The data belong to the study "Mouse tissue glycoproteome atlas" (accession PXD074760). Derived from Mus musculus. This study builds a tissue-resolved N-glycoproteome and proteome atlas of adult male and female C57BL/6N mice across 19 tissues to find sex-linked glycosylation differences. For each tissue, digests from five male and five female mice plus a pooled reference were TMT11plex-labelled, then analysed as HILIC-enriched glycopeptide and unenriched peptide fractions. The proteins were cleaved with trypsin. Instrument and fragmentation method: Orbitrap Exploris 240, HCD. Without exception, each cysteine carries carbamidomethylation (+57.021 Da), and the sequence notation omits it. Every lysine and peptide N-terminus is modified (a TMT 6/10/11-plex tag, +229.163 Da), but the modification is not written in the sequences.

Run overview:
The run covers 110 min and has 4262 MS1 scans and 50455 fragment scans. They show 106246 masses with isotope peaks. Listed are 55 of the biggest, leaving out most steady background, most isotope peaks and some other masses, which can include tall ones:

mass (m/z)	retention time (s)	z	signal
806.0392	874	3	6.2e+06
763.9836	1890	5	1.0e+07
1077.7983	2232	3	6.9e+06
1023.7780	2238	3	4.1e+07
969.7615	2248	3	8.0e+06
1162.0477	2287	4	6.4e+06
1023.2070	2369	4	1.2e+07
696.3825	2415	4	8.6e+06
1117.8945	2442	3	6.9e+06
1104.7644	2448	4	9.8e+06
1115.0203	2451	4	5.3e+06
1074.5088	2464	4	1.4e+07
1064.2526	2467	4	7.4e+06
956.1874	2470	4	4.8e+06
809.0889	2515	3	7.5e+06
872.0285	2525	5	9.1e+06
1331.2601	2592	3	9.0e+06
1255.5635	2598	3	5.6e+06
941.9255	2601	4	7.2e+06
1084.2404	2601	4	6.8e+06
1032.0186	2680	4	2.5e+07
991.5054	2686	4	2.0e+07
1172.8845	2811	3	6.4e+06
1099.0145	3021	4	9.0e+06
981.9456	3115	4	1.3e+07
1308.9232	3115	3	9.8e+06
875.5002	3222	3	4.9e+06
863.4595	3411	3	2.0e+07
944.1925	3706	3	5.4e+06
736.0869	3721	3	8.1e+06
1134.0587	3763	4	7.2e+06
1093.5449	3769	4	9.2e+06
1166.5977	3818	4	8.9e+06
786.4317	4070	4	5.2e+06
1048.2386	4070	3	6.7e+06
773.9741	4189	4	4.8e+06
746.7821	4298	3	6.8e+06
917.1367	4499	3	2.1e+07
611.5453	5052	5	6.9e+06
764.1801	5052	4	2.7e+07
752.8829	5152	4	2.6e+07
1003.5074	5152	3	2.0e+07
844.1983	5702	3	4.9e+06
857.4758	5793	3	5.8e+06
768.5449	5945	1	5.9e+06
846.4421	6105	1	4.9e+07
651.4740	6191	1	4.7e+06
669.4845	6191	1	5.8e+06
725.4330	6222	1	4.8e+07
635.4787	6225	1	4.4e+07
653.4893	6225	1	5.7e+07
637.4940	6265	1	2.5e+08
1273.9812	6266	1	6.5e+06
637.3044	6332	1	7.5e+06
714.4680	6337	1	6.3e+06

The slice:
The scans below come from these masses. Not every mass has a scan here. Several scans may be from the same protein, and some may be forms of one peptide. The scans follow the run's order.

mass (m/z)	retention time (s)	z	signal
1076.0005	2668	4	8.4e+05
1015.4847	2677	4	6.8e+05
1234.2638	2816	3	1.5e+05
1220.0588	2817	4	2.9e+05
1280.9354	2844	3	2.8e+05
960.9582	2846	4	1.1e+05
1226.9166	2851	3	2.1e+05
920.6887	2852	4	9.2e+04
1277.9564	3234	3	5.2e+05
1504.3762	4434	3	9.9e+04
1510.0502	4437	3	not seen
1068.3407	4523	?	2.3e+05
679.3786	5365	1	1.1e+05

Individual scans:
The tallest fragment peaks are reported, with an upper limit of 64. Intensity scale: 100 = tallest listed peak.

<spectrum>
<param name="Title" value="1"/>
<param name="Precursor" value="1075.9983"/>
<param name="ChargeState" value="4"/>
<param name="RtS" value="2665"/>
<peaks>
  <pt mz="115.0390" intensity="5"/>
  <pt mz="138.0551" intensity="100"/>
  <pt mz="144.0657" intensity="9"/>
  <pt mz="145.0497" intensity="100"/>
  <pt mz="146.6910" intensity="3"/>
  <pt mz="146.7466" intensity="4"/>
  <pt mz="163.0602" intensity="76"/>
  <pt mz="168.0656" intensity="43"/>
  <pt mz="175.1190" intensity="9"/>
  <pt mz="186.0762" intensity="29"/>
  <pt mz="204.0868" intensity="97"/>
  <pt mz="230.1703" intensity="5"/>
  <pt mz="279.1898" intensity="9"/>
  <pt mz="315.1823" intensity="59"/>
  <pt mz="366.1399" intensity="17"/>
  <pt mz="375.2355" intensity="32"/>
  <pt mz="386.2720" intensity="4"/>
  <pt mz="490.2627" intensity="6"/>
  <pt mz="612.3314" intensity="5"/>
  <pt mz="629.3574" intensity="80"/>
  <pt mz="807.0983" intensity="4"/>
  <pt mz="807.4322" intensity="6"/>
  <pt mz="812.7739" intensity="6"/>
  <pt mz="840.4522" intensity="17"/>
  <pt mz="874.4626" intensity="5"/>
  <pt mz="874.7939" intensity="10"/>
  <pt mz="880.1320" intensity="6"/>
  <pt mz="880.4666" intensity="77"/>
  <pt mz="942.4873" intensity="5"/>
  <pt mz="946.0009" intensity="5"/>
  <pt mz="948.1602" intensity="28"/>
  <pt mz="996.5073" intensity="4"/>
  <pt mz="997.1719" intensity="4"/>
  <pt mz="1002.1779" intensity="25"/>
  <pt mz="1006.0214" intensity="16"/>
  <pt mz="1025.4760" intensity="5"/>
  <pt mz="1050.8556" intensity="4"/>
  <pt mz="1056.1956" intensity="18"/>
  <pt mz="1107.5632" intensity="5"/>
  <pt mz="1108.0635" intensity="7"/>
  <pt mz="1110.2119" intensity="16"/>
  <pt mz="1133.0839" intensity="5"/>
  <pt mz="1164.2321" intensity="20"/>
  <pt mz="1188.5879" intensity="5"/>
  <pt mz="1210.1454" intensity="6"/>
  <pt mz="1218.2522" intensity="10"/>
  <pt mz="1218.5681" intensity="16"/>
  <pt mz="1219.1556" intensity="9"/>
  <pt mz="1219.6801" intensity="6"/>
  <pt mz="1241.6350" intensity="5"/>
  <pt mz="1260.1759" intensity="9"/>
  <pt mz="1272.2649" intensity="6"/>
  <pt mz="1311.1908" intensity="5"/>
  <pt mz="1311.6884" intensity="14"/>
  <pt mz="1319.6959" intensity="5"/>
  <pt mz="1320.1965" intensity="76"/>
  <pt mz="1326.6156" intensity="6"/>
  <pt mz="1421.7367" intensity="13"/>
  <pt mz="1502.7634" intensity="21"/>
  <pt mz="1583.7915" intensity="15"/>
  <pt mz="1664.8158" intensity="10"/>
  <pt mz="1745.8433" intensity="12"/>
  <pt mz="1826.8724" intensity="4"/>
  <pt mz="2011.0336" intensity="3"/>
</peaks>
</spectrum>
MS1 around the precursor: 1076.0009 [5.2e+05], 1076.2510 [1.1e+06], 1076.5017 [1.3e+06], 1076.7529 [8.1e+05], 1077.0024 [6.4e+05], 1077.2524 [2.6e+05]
Candidate peptides:
#1 RQDPVSWNKTFEDISR plus an N-glycan near 1865 Da; its composition is open 0.90
Ion assignments:
* 138.0551 = oxonium HexNAc fragment
* 204.0868 = oxonium HexNAc
* 629.3574 = b3
* 880.4666 = Y1^3+
* 1320.1965 = Y1^2+
* 315.1823 = b3^2+
* 168.0656 = oxonium HexNAc-2H2O
* 375.2355 = y3
* 186.0762 = oxonium HexNAc-H2O
* 948.1602 = Y2^3+
* 1002.1779 = Y3^3+
* 1502.7634 = Y3^2+
* 1056.1956 = Y4^3+
* 366.1399 = oxonium HexHexNAc
* 1110.2119 = Y5^3+
* 1583.7915 = Y4^2+
* 1421.7367 = Y2^2+
* 1664.8158 = Y5^2+
* 175.1190 = y1
* 144.0657 = oxonium HexNAc fragment
* 812.7739 = Y0^3+
* 490.2627 = y4
* 230.1703 = cleaved tag
* 612.3314 = b3-NH3
* 386.2720 = b1

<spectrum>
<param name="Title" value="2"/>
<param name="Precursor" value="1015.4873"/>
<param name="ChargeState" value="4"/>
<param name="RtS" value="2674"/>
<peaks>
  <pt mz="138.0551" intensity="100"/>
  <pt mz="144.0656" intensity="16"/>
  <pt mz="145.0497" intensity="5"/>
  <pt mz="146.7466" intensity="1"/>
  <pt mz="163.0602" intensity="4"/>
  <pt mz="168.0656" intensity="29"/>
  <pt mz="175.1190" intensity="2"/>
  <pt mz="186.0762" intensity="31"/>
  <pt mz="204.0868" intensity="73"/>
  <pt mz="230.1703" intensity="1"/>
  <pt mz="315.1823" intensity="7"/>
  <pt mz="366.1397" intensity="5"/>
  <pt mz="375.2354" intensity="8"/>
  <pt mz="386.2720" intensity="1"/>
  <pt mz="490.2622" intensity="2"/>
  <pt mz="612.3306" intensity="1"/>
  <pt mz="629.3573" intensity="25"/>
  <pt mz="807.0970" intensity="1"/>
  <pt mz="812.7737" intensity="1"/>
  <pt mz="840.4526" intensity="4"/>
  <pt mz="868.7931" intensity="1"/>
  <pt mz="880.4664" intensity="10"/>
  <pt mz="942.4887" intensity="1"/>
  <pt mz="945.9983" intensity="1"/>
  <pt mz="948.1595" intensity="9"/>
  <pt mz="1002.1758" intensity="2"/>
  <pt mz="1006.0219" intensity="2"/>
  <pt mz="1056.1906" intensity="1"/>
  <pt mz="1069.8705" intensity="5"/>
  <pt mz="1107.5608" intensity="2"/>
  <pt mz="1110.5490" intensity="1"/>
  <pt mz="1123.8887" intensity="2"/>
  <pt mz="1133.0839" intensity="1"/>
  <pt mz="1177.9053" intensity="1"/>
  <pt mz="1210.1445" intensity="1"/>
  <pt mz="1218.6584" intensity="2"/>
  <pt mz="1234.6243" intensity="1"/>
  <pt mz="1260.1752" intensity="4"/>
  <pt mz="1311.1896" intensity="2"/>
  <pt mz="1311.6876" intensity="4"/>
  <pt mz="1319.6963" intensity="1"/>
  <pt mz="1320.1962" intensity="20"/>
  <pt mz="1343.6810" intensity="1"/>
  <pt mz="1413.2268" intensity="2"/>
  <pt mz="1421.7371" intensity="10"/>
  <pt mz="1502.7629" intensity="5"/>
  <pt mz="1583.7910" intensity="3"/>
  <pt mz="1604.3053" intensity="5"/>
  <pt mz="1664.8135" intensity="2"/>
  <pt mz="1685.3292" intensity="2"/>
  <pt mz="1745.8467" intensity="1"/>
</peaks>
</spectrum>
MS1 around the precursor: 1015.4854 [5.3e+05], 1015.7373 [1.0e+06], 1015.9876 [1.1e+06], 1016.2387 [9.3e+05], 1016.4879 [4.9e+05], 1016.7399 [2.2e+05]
Candidate peptides:
#1 RQDPVSWNKTFEDISR with an N-glycan of about 1623 Da, composition not settled 0.90
Ion assignments:
* 138.0551 = oxonium HexNAc fragment
* 204.0868 = oxonium HexNAc
* 186.0762 = oxonium HexNAc-H2O
* 168.0656 = oxonium HexNAc-2H2O
* 629.3573 = b3
* 1320.1962 = Y1^2+
* 144.0656 = oxonium HexNAc fragment
* 880.4664 = Y1^3+
* 1421.7371 = Y2^2+
* 948.1595 = Y2^3+
* 375.2354 = y3
* 315.1823 = b3^2+
* 366.1397 = oxonium HexHexNAc
* 1502.7629 = Y3^2+
* 1583.7910 = Y4^2+
* 175.1190 = y1
* 1218.6584 = Y0^2+
* 1002.1758 = Y3^3+
* 490.2622 = y4
* 1664.8135 = Y5^2+
* 612.3306 = b3-NH3
* 230.1703 = cleaved tag
* 386.2720 = b1
* 812.7737 = Y0^3+
* 1056.1906 = Y4^3+

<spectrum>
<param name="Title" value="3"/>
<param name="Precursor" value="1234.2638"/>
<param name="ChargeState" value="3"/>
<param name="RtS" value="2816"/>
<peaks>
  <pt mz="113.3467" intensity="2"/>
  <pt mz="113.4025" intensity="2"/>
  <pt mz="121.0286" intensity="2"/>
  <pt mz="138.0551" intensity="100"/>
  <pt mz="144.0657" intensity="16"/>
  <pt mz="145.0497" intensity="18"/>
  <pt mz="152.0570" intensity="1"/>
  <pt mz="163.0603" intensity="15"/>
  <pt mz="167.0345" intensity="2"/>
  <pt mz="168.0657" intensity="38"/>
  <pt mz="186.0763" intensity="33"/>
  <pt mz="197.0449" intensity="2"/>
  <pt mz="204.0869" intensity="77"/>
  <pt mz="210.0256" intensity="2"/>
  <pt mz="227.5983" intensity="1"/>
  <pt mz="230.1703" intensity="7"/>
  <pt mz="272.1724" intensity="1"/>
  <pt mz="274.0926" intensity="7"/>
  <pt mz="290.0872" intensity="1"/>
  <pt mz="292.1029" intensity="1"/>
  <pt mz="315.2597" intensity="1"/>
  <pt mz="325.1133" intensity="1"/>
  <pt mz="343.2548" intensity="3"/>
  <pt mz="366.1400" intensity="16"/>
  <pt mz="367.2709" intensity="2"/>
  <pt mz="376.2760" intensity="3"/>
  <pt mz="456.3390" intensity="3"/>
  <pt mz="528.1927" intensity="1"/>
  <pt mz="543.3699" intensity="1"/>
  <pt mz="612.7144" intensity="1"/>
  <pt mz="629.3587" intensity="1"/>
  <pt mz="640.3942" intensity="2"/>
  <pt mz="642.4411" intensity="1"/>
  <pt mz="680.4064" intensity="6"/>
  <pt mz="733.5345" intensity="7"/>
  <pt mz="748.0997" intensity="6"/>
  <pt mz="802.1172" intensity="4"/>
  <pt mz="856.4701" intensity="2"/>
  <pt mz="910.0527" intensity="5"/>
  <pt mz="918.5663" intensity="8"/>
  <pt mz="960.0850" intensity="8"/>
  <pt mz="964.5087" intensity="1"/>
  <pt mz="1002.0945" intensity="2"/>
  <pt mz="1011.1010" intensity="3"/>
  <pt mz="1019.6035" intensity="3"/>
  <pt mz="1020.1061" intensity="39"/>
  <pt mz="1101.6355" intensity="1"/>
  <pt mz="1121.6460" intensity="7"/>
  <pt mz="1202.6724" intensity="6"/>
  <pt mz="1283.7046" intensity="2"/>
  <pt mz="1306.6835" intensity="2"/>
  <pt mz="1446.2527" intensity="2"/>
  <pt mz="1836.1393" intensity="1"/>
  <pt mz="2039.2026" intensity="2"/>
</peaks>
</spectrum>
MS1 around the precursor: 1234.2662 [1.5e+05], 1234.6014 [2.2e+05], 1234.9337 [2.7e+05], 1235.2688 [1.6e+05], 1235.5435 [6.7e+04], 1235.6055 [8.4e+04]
Candidate peptides:
#1 ILSVNMTDKK carrying about 1865 Da of N-glycan of unsettled composition 0.90
Ion assignments:
* 138.0551 = oxonium HexNAc fragment
* 204.0869 = oxonium HexNAc
* 1020.1061 = Y1^2+
* 168.0657 = oxonium HexNAc-2H2O
* 186.0763 = oxonium HexNAc-H2O
* 144.0657 = oxonium HexNAc fragment
* 366.1400 = oxonium HexHexNAc
* 918.5663 = Y0^2+
* 733.5345 = y2
* 230.1703 = cleaved tag
* 1121.6460 = Y2^2+
* 680.4064 = Y1^3+
* 748.0997 = Y2^3+
* 1202.6724 = Y3^2+
* 802.1172 = Y3^3+
* 343.2548 = b1
* 456.3390 = b2
* 376.2760 = y1
* 1283.7046 = Y4^2+
* 367.2709 = y2^2+
* 2039.2026 = Y1
* 543.3699 = b3
* 315.2597 = a1
* 612.7144 = Y0^3+
* 642.4411 = b4
* 1836.1393 = Y0
* 528.1927 = oxonium Hex2HexNAc

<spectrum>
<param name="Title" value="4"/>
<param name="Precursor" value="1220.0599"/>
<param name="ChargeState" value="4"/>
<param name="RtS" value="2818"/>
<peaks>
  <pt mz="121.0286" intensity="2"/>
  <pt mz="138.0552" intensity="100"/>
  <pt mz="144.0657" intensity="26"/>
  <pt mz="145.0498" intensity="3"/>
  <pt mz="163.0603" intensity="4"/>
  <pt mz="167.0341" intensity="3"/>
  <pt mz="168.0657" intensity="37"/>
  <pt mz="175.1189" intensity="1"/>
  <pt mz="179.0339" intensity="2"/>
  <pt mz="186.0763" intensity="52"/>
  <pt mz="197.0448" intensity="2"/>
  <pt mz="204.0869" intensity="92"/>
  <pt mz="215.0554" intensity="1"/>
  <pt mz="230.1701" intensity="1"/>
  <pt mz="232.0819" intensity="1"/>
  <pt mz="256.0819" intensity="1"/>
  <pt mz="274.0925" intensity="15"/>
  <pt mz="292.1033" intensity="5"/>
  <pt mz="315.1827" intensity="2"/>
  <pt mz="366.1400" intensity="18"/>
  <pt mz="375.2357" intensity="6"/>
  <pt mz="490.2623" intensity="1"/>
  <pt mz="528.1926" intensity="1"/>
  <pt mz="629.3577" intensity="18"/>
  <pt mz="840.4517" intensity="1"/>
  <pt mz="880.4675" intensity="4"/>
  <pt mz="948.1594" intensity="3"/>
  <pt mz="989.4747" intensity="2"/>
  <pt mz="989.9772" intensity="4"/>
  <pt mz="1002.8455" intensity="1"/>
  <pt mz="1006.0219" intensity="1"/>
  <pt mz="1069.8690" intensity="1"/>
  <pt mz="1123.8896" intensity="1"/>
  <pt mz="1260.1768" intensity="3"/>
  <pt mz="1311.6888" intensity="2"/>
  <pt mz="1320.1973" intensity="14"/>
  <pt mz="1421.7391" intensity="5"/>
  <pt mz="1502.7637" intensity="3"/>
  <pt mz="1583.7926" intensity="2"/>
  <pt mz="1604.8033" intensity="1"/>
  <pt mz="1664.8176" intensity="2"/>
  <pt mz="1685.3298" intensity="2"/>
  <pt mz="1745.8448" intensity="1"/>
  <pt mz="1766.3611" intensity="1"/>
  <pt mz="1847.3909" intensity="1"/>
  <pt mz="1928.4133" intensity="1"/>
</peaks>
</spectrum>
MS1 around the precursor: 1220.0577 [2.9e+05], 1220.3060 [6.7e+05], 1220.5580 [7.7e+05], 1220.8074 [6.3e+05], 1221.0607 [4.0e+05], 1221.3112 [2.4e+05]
Candidate peptides:
#1 RQDPVSWNKTFEDISR plus an N-glycan near 2441 Da; its composition is open 0.90
Ion assignments:
* 138.0552 = oxonium HexNAc fragment
* 204.0869 = oxonium HexNAc
* 186.0763 = oxonium HexNAc-H2O
* 168.0657 = oxonium HexNAc-2H2O
* 144.0657 = oxonium HexNAc fragment
* 629.3577 = b3
* 366.1400 = oxonium HexHexNAc
* 274.0925 = oxonium NeuAc-H2O
* 1320.1973 = Y1^2+
* 375.2357 = y3
* 1421.7391 = Y2^2+
* 292.1033 = oxonium NeuAc
* 880.4675 = Y1^3+
* 1502.7637 = Y3^2+
* 948.1594 = Y2^3+
* 1583.7926 = Y4^2+
* 1664.8176 = Y5^2+
* 315.1827 = b3^2+
* 175.1189 = y1
* 528.1926 = oxonium Hex2HexNAc
* 490.2623 = y4
* 230.1701 = cleaved tag

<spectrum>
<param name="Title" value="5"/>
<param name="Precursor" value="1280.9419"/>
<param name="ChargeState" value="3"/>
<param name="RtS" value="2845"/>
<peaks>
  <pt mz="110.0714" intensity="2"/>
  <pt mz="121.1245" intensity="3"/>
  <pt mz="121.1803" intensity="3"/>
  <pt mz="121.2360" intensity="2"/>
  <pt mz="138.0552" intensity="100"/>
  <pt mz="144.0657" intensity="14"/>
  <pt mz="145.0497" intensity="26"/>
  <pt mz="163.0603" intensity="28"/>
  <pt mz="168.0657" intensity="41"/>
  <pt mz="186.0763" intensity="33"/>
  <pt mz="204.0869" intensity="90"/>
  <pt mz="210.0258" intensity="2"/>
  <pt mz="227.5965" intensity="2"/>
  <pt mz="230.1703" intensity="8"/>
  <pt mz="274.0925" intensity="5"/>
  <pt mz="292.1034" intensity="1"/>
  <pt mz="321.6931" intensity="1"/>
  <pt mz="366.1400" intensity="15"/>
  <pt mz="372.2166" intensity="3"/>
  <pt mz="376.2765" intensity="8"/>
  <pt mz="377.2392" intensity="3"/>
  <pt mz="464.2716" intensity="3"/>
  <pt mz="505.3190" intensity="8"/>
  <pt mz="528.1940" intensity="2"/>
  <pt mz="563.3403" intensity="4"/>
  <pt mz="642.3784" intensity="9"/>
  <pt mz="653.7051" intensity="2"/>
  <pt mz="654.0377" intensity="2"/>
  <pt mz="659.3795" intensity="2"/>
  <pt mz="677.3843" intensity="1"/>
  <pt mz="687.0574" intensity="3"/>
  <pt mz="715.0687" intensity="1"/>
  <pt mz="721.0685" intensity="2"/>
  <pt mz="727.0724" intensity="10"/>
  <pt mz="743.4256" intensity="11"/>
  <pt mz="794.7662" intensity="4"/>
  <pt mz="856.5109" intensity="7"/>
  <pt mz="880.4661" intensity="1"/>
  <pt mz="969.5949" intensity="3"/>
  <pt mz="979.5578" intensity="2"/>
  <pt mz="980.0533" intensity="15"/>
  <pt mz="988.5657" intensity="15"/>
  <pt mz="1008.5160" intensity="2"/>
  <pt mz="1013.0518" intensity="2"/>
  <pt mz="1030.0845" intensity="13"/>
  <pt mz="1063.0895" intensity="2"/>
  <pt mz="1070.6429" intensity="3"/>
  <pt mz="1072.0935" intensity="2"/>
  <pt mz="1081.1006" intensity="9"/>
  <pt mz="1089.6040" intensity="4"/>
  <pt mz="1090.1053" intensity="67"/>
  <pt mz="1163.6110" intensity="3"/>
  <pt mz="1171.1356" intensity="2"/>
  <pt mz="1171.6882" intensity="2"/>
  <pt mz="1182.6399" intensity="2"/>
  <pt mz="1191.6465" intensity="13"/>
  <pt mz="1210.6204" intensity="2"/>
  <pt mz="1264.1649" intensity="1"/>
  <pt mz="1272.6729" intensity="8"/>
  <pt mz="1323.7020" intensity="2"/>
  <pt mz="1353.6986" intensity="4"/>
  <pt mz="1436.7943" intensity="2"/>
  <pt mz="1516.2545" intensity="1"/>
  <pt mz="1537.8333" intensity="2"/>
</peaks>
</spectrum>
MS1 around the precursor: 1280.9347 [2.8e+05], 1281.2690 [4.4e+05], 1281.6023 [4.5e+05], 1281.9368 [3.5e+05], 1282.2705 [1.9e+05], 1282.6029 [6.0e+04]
Candidate peptides:
#1 FSVNQTTLLTHEK plus an N-glycan near 1865 Da; its composition is open 0.90
Ion assignments:
* 138.0552 = oxonium HexNAc fragment
* 204.0869 = oxonium HexNAc
* 1090.1053 = Y1^2+
* 168.0657 = oxonium HexNAc-2H2O
* 186.0763 = oxonium HexNAc-H2O
* 988.5657 = Y0^2+
* 366.1400 = oxonium HexHexNAc
* 144.0657 = oxonium HexNAc fragment
* 1191.6465 = Y2^2+
* 743.4256 = y4
* 727.0724 = Y1^3+
* 642.3784 = y3
* 1272.6729 = Y3^2+
* 376.2765 = y1
* 230.1703 = cleaved tag
* 505.3190 = y2
* 856.5109 = y5
* 1353.6986 = Y4^2+
* 794.7662 = Y2^3+
* 563.3403 = b3
* 377.2392 = b1
* 464.2716 = b2
* 1070.6429 = y7
* 969.5949 = y6
* 372.2166 = y4^2+
* 110.0714 = imm. H
* 1171.6882 = y8
* 528.1940 = oxonium Hex2HexNAc
* 659.3795 = b4-H2O
* 321.6931 = y3^2+
* 677.3843 = b4

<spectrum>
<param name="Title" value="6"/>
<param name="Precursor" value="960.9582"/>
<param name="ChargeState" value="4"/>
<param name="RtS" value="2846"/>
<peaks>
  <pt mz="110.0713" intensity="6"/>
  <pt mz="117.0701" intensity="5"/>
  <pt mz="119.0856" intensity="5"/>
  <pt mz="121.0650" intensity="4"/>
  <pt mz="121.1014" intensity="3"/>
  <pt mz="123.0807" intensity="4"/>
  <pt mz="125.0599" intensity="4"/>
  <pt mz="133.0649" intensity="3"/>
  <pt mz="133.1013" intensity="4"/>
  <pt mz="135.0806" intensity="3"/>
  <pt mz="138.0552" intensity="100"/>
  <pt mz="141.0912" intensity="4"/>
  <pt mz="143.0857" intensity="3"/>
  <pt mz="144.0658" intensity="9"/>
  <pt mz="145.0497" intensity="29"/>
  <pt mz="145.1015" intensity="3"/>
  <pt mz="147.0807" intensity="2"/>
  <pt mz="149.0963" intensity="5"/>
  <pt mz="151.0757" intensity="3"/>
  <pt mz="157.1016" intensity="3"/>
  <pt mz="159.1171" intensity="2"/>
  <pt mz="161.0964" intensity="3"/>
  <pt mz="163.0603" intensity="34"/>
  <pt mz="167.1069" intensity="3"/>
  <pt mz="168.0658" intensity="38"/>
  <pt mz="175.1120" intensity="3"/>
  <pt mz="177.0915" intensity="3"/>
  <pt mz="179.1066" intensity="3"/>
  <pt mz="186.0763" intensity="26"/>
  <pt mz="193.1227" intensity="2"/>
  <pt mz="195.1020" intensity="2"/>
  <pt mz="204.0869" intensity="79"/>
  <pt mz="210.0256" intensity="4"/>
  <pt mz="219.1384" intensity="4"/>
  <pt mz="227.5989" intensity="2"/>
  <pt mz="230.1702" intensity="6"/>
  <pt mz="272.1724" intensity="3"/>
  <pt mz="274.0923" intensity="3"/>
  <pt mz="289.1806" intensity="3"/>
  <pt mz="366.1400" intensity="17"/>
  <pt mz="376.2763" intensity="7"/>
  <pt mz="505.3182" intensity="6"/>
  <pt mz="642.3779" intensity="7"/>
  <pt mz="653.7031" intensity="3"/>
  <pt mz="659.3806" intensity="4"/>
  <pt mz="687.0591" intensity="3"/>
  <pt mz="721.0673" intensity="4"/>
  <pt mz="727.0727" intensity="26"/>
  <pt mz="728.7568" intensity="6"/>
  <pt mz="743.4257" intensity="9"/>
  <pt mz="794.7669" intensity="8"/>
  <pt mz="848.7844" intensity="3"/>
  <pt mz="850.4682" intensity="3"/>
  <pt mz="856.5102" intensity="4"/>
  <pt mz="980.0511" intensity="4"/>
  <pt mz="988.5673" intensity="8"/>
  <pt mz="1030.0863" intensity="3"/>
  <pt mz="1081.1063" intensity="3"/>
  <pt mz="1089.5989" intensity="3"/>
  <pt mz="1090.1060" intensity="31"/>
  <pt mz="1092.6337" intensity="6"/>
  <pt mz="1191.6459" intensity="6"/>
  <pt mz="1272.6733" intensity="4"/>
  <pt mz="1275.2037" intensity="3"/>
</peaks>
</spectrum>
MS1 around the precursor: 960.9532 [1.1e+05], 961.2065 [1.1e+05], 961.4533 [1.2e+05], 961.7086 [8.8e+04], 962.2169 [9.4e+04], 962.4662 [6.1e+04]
Candidate peptides:
#1 FSVNQTTLLTHEK, glycosylated (about 1865 Da of glycan, composition uncertain) 0.90
Ion assignments:
* 138.0552 = oxonium HexNAc fragment
* 204.0869 = oxonium HexNAc
* 168.0658 = oxonium HexNAc-2H2O
* 1090.1060 = Y1^2+
* 727.0727 = Y1^3+
* 186.0763 = oxonium HexNAc-H2O
* 366.1400 = oxonium HexHexNAc
* 144.0658 = oxonium HexNAc fragment
* 743.4257 = y4
* 794.7669 = Y2^3+
* 988.5673 = Y0^2+
* 642.3779 = y3
* 376.2763 = y1
* 1191.6459 = Y2^2+
* 110.0713 = imm. H
* 230.1702 = cleaved tag
* 505.3182 = y2
* 1272.6733 = Y3^2+
* 856.5102 = y5
* 848.7844 = Y3^3+

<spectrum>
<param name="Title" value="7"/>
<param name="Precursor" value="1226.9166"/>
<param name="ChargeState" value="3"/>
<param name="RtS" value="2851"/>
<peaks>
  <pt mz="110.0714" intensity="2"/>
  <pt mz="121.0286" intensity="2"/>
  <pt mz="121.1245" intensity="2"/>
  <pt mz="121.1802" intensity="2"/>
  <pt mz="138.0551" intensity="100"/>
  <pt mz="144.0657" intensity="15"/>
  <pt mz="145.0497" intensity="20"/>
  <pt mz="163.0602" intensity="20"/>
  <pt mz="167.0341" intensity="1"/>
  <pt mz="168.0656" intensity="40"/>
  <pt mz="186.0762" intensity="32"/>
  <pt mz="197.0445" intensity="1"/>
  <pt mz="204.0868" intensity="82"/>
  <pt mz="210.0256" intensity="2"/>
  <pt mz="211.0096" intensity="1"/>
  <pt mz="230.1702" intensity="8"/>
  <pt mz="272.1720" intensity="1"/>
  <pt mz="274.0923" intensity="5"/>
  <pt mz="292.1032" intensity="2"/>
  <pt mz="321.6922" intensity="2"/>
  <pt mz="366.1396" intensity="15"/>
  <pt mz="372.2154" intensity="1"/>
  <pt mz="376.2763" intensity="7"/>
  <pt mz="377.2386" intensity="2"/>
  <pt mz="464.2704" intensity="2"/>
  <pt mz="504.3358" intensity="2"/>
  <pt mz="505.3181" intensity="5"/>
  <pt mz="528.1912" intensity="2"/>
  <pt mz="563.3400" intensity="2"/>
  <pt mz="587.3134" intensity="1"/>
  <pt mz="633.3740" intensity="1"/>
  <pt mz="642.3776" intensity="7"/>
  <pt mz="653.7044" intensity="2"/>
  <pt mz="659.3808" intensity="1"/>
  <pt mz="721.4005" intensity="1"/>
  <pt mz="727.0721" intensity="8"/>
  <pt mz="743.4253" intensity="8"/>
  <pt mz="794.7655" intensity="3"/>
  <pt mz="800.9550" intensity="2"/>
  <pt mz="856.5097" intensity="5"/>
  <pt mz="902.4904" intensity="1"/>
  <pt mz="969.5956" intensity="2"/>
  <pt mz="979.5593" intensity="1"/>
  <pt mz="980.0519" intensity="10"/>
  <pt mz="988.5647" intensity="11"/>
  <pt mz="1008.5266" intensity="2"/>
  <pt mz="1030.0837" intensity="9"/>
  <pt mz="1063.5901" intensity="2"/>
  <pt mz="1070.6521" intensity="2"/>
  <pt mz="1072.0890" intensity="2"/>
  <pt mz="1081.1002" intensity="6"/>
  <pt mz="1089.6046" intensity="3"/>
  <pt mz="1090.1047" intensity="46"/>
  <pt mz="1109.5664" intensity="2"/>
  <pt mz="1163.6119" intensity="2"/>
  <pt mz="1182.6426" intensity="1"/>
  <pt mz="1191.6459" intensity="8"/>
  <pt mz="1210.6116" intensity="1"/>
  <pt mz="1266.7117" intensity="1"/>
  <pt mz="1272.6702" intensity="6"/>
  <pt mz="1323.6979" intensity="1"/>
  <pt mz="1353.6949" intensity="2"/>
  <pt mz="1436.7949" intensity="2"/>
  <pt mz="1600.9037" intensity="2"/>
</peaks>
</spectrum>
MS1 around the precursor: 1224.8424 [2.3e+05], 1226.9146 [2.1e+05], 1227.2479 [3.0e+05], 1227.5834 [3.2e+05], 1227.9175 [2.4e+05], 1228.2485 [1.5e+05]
Candidate peptides:
#1 FSVNQTTLLTHEK carrying about 1703 Da of N-glycan of unsettled composition 0.90
Ion assignments:
* 138.0551 = oxonium HexNAc fragment
* 204.0868 = oxonium HexNAc
* 1090.1047 = Y1^2+
* 168.0656 = oxonium HexNAc-2H2O
* 186.0762 = oxonium HexNAc-H2O
* 366.1396 = oxonium HexHexNAc
* 144.0657 = oxonium HexNAc fragment
* 988.5647 = Y0^2+
* 727.0721 = Y1^3+
* 743.4253 = y4
* 1191.6459 = Y2^2+
* 230.1702 = cleaved tag
* 376.2763 = y1
* 642.3776 = y3
* 1272.6702 = Y3^2+
* 505.3181 = y2
* 856.5097 = y5
* 794.7655 = Y2^3+
* 110.0714 = imm. H
* 563.3400 = b3
* 377.2386 = b1
* 321.6922 = y3^2+
* 464.2704 = b2
* 1353.6949 = Y4^2+
* 969.5956 = y6
* 528.1912 = oxonium Hex2HexNAc
* 372.2154 = y4^2+

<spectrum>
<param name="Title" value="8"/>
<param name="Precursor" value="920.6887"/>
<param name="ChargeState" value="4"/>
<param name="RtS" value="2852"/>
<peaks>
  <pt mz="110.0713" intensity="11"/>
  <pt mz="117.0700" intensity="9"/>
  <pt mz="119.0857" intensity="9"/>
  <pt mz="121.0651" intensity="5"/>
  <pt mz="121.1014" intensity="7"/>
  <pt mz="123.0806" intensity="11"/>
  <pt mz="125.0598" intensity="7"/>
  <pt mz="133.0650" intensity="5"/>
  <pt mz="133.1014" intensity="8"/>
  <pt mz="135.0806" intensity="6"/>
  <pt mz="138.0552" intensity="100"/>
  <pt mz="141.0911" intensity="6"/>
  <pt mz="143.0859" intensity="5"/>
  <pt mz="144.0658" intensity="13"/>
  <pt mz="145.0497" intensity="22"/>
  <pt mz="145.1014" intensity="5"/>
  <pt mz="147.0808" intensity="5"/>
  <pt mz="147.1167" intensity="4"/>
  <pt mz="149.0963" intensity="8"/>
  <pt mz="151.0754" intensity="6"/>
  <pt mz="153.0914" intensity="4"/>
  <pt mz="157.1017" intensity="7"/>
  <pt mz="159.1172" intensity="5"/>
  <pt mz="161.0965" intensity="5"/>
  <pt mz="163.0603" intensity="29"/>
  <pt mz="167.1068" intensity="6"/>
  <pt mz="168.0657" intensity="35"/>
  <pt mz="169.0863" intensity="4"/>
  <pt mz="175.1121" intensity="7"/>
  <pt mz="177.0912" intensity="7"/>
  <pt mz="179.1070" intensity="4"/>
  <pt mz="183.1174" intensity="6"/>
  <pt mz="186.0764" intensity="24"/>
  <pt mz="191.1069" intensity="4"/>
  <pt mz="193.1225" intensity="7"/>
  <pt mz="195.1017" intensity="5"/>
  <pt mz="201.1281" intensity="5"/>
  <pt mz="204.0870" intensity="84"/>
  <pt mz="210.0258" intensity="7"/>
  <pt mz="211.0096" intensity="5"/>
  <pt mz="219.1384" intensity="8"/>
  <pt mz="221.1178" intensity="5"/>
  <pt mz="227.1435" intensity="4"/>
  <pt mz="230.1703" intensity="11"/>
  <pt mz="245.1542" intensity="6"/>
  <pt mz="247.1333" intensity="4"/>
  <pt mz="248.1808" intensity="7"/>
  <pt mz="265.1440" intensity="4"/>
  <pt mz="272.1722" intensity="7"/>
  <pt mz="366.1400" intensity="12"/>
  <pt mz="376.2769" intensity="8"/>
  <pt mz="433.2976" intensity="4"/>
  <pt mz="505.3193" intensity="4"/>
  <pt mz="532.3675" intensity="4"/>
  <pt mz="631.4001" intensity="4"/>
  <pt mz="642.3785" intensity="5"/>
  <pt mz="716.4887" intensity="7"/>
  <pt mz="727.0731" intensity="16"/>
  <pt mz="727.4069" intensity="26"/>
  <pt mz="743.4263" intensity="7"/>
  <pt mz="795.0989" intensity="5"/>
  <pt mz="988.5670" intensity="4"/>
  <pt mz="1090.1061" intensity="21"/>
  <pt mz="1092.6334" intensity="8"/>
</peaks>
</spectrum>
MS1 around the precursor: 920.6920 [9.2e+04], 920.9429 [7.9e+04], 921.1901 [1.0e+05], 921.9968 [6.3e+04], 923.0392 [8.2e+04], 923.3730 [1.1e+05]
Candidate peptides:
#1 FSVNQTTLLTHEK, glycosylated (about 1703 Da of glycan, composition uncertain), taking the precursor as the M+1 isotope peak 0.90
Ion assignments:
* 138.0552 = oxonium HexNAc fragment
* 204.0870 = oxonium HexNAc
* 168.0657 = oxonium HexNAc-2H2O
* 727.4069 = b11-H2O^2+
* 186.0764 = oxonium HexNAc-H2O
* 1090.1061 = Y1^2+
* 727.0731 = Y1^3+
* 144.0658 = oxonium HexNAc fragment
* 366.1400 = oxonium HexHexNAc
* 230.1703 = cleaved tag
* 110.0713 = imm. H
* 376.2769 = y1
* 743.4263 = y4
* 642.3785 = y3
* 505.3193 = y2
* 988.5670 = Y0^2+

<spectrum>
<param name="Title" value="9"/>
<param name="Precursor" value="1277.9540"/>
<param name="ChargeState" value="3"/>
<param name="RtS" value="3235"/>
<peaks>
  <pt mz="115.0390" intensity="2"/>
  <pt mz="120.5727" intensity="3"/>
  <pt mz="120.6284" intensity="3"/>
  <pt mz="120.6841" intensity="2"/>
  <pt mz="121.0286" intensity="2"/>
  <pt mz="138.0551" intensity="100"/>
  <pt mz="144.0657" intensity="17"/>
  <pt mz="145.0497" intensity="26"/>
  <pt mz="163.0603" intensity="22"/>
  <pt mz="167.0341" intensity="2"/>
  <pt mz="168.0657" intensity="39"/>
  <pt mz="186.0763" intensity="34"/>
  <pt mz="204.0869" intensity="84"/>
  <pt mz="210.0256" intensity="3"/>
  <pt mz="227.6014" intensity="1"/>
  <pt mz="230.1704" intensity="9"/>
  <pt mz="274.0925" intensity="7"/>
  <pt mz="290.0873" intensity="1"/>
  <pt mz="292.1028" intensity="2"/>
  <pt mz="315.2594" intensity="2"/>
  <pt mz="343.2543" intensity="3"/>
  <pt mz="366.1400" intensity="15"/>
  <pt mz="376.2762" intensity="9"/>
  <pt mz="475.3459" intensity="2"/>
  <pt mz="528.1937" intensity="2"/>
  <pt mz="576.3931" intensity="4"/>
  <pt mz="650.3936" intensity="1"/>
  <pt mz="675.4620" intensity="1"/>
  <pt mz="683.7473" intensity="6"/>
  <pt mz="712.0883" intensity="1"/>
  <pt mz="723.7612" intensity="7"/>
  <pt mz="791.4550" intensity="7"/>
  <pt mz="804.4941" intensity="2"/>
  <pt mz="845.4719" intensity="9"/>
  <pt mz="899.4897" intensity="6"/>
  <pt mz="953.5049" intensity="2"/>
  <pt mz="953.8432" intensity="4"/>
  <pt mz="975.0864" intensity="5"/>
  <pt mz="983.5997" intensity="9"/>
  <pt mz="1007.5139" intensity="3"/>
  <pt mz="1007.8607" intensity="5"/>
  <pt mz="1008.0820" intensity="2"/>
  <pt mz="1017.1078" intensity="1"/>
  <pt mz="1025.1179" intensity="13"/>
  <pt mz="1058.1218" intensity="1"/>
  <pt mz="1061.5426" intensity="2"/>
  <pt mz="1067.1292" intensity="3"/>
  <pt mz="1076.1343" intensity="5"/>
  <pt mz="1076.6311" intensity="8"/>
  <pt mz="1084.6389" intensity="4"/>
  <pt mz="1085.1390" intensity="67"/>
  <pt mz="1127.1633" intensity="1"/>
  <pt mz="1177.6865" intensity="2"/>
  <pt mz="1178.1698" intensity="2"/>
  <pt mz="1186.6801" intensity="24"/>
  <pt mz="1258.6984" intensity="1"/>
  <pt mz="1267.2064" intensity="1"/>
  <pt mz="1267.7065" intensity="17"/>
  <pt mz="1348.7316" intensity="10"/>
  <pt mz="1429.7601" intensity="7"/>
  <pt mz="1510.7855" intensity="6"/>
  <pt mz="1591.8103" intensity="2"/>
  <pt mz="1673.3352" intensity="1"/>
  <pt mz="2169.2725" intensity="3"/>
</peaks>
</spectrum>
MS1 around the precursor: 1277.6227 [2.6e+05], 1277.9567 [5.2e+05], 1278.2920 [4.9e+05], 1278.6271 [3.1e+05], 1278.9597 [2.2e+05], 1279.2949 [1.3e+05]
Candidate peptides:
#1 IFGTRPLYNVTVK carrying about 1865 Da of N-glycan of unsettled composition, taking the precursor as the M+1 isotope peak 0.90
Ion assignments:
* 138.0551 = oxonium HexNAc fragment
* 204.0869 = oxonium HexNAc
* 1085.1390 = Y1^2+
* 168.0657 = oxonium HexNAc-2H2O
* 186.0763 = oxonium HexNAc-H2O
* 1186.6801 = Y2^2+
* 1267.7065 = Y3^2+
* 144.0657 = oxonium HexNAc fragment
* 366.1400 = oxonium HexHexNAc
* 1348.7316 = Y4^2+
* 376.2762 = y1
* 230.1704 = cleaved tag
* 983.5997 = Y0^2+
* 845.4719 = Y3^3+
* 723.7612 = Y1^3+
* 791.4550 = Y2^3+
* 1429.7601 = Y5^2+
* 899.4897 = Y4^3+
* 953.8432 = Y5^3+ 13C
* 576.3931 = y3
* 2169.2725 = Y1
* 343.2543 = b1
* 953.5049 = Y5^3+
* 528.1937 = oxonium Hex2HexNAc
* 804.4941 = b5
* 315.2594 = a1
* 1177.6865 = b8
* 475.3459 = y2
* 675.4620 = y4

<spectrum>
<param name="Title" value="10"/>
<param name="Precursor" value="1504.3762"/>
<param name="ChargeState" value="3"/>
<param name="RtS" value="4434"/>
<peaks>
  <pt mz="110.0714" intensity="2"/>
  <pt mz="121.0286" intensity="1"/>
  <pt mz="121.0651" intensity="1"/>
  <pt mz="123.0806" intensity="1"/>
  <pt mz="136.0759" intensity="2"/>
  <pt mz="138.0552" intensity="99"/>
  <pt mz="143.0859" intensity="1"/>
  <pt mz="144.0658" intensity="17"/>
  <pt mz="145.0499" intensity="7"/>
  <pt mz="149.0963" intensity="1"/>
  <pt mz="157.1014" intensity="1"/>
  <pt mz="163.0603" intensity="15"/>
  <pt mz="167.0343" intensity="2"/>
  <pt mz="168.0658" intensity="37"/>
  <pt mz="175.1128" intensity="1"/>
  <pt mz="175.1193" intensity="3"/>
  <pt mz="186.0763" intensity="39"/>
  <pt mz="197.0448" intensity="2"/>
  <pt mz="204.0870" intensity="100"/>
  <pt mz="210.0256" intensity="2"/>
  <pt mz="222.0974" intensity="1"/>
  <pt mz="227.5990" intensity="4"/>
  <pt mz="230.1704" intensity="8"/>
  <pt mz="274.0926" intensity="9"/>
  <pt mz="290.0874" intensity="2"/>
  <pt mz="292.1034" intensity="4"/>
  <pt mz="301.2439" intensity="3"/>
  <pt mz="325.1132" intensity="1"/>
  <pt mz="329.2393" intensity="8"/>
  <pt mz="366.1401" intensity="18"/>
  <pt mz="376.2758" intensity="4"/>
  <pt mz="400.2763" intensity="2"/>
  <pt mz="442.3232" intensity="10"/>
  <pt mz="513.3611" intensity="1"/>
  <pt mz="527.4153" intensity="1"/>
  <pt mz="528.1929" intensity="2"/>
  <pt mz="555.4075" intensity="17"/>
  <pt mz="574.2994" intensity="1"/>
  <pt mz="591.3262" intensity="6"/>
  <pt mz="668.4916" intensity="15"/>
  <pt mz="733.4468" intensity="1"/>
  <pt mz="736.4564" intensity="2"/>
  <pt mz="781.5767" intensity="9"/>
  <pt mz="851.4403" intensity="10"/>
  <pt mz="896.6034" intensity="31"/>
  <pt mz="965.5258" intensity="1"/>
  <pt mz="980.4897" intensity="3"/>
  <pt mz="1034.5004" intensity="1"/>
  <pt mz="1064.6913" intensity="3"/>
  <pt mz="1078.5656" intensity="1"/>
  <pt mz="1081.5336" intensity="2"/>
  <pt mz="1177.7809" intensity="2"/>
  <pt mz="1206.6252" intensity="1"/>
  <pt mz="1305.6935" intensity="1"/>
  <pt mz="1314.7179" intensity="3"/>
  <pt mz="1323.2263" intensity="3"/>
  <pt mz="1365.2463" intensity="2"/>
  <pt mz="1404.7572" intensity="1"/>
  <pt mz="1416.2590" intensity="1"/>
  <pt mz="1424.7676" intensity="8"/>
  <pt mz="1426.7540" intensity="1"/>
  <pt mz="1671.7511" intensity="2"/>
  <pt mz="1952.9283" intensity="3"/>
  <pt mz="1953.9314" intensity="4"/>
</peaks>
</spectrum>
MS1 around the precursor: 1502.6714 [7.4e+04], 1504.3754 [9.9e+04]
Candidate peptides:
#1 VILILDPAISGNETEPYPAFTR with an N-glycan of about 1865 Da, composition not settled, taking the precursor as the M+1 isotope peak 0.90
Ion assignments:
* 204.0870 = oxonium HexNAc
* 138.0552 = oxonium HexNAc fragment
* 186.0763 = oxonium HexNAc-H2O
* 168.0658 = oxonium HexNAc-2H2O
* 896.6034 = b6
* 366.1401 = oxonium HexHexNAc
* 144.0658 = oxonium HexNAc fragment
* 555.4075 = b3
* 668.4916 = b4
* 442.3232 = b2
* 851.4403 = y7
* 781.5767 = b5
* 329.2393 = b1
* 230.1704 = cleaved tag
* 1424.7676 = Y1^2+
* 591.3262 = y5
* 1323.2263 = Y0^2+
* 1064.6913 = b8
* 980.4897 = y8
* 301.2439 = a1
* 175.1193 = y1
* 528.1929 = oxonium Hex2HexNAc
* 1177.7809 = b9
* 1081.5336 = y9
* 136.0759 = imm. Y
* 574.2994 = y5-NH3
* 527.4153 = a3

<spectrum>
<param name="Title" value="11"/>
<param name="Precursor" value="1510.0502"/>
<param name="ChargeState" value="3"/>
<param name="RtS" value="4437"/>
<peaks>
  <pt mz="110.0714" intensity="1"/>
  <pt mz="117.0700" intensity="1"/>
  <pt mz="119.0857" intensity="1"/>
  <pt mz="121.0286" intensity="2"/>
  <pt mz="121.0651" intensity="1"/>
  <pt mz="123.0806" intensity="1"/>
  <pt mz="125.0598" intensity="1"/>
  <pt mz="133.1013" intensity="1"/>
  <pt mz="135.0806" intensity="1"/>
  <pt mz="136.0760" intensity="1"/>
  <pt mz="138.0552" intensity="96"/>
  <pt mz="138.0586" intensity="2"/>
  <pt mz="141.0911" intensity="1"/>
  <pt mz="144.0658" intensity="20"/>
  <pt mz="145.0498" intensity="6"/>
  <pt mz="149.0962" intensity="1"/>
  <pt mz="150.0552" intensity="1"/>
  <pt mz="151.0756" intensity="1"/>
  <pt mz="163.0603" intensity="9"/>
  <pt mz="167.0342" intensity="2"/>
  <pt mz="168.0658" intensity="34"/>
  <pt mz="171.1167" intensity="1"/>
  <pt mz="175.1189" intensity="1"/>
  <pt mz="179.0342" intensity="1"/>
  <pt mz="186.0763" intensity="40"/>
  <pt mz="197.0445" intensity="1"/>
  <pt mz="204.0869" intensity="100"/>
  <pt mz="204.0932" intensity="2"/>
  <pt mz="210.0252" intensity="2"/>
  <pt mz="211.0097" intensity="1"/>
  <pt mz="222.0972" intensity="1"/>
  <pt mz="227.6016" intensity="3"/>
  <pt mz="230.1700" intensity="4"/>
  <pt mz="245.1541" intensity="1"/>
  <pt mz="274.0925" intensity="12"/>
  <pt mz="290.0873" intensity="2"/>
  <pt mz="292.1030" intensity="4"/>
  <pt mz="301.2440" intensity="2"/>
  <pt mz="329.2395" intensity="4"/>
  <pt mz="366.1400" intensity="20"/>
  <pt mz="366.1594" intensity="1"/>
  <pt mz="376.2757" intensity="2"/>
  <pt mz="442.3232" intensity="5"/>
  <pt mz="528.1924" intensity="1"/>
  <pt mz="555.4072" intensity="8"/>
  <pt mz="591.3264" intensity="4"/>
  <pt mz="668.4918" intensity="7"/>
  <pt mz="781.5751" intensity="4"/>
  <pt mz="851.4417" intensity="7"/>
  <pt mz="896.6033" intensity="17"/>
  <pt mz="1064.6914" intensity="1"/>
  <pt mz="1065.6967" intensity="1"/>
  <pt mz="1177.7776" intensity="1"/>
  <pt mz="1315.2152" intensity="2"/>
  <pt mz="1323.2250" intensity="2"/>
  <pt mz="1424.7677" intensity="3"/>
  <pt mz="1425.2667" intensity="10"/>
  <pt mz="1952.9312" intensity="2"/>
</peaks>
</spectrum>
Candidate peptides:
#1 VILILDPAISGNETEPYPAFTR plus an N-glycan near 1882 Da; its composition is open, taking the precursor as the M+1 isotope peak 0.90
Ion assignments:
* 204.0869 = oxonium HexNAc
* 138.0552 = oxonium HexNAc fragment
* 186.0763 = oxonium HexNAc-H2O
* 168.0658 = oxonium HexNAc-2H2O
* 366.1400 = oxonium HexHexNAc
* 144.0658 = oxonium HexNAc fragment
* 896.6033 = b6
* 274.0925 = oxonium NeuAc-H2O
* 1425.2667 = Y1^2+ 13C
* 555.4072 = b3
* 668.4918 = b4
* 851.4417 = y7
* 442.3232 = b2
* 292.1030 = oxonium NeuAc
* 230.1700 = cleaved tag
* 329.2395 = b1
* 591.3264 = y5
* 781.5751 = b5
* 1424.7677 = Y1^2+
* 301.2440 = a1
* 1323.2250 = Y0^2+
* 528.1924 = oxonium Hex2HexNAc
* 1177.7776 = b9
* 175.1189 = y1
* 1065.6967 = b8 13C
* 136.0760 = imm. Y
* 1064.6914 = b8

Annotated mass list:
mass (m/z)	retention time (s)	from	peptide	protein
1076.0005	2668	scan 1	RQDPVSWNKTFEDISR, glycosylated (about 1865 Da of glycan, composition uncertain)	Mgam
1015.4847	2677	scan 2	RQDPVSWNKTFEDISR with an N-glycan of about 1623 Da, composition not settled	Mgam
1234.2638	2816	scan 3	ILSVNMTDKK carrying about 1865 Da of N-glycan of unsettled composition	Mgam
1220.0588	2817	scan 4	RQDPVSWNKTFEDISR with an N-glycan of about 2441 Da, composition not settled	Mgam
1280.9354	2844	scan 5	FSVNQTTLLTHEK with an N-glycan of about 1865 Da, composition not settled	Mgam
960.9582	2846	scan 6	FSVNQTTLLTHEK carrying about 1865 Da of N-glycan of unsettled composition	Mgam
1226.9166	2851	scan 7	FSVNQTTLLTHEK, glycosylated (about 1703 Da of glycan, composition uncertain)	Mgam
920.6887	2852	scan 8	FSVNQTTLLTHEK plus an N-glycan near 1703 Da; its composition is open, taking the precursor as the M+1 isotope peak	Mgam
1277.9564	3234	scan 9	IFGTRPLYNVTVK plus an N-glycan near 1865 Da; its composition is open, taking the precursor as the M+1 isotope peak	Mgam
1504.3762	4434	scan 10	VILILDPAISGNETEPYPAFTR with an N-glycan of about 1865 Da, composition not settled, taking the precursor as the M+1 isotope peak	Mgam
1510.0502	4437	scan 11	VILILDPAISGNETEPYPAFTR carrying about 1882 Da of N-glycan of unsettled composition, taking the precursor as the M+1 isotope peak	Mgam
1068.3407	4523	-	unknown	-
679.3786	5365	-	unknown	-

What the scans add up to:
- Scans 1, 2, 3, 4, 5, 6, 7, 8, 9, 10 and 11: 5 peptides of Sucrase-isomaltase, intestinal (Mgam, A0A571BF69). These scans cover residues 2460-2475, 2667-2679, 3075-3096, 3531-3543 and 3593-3602 of its 3616 residues.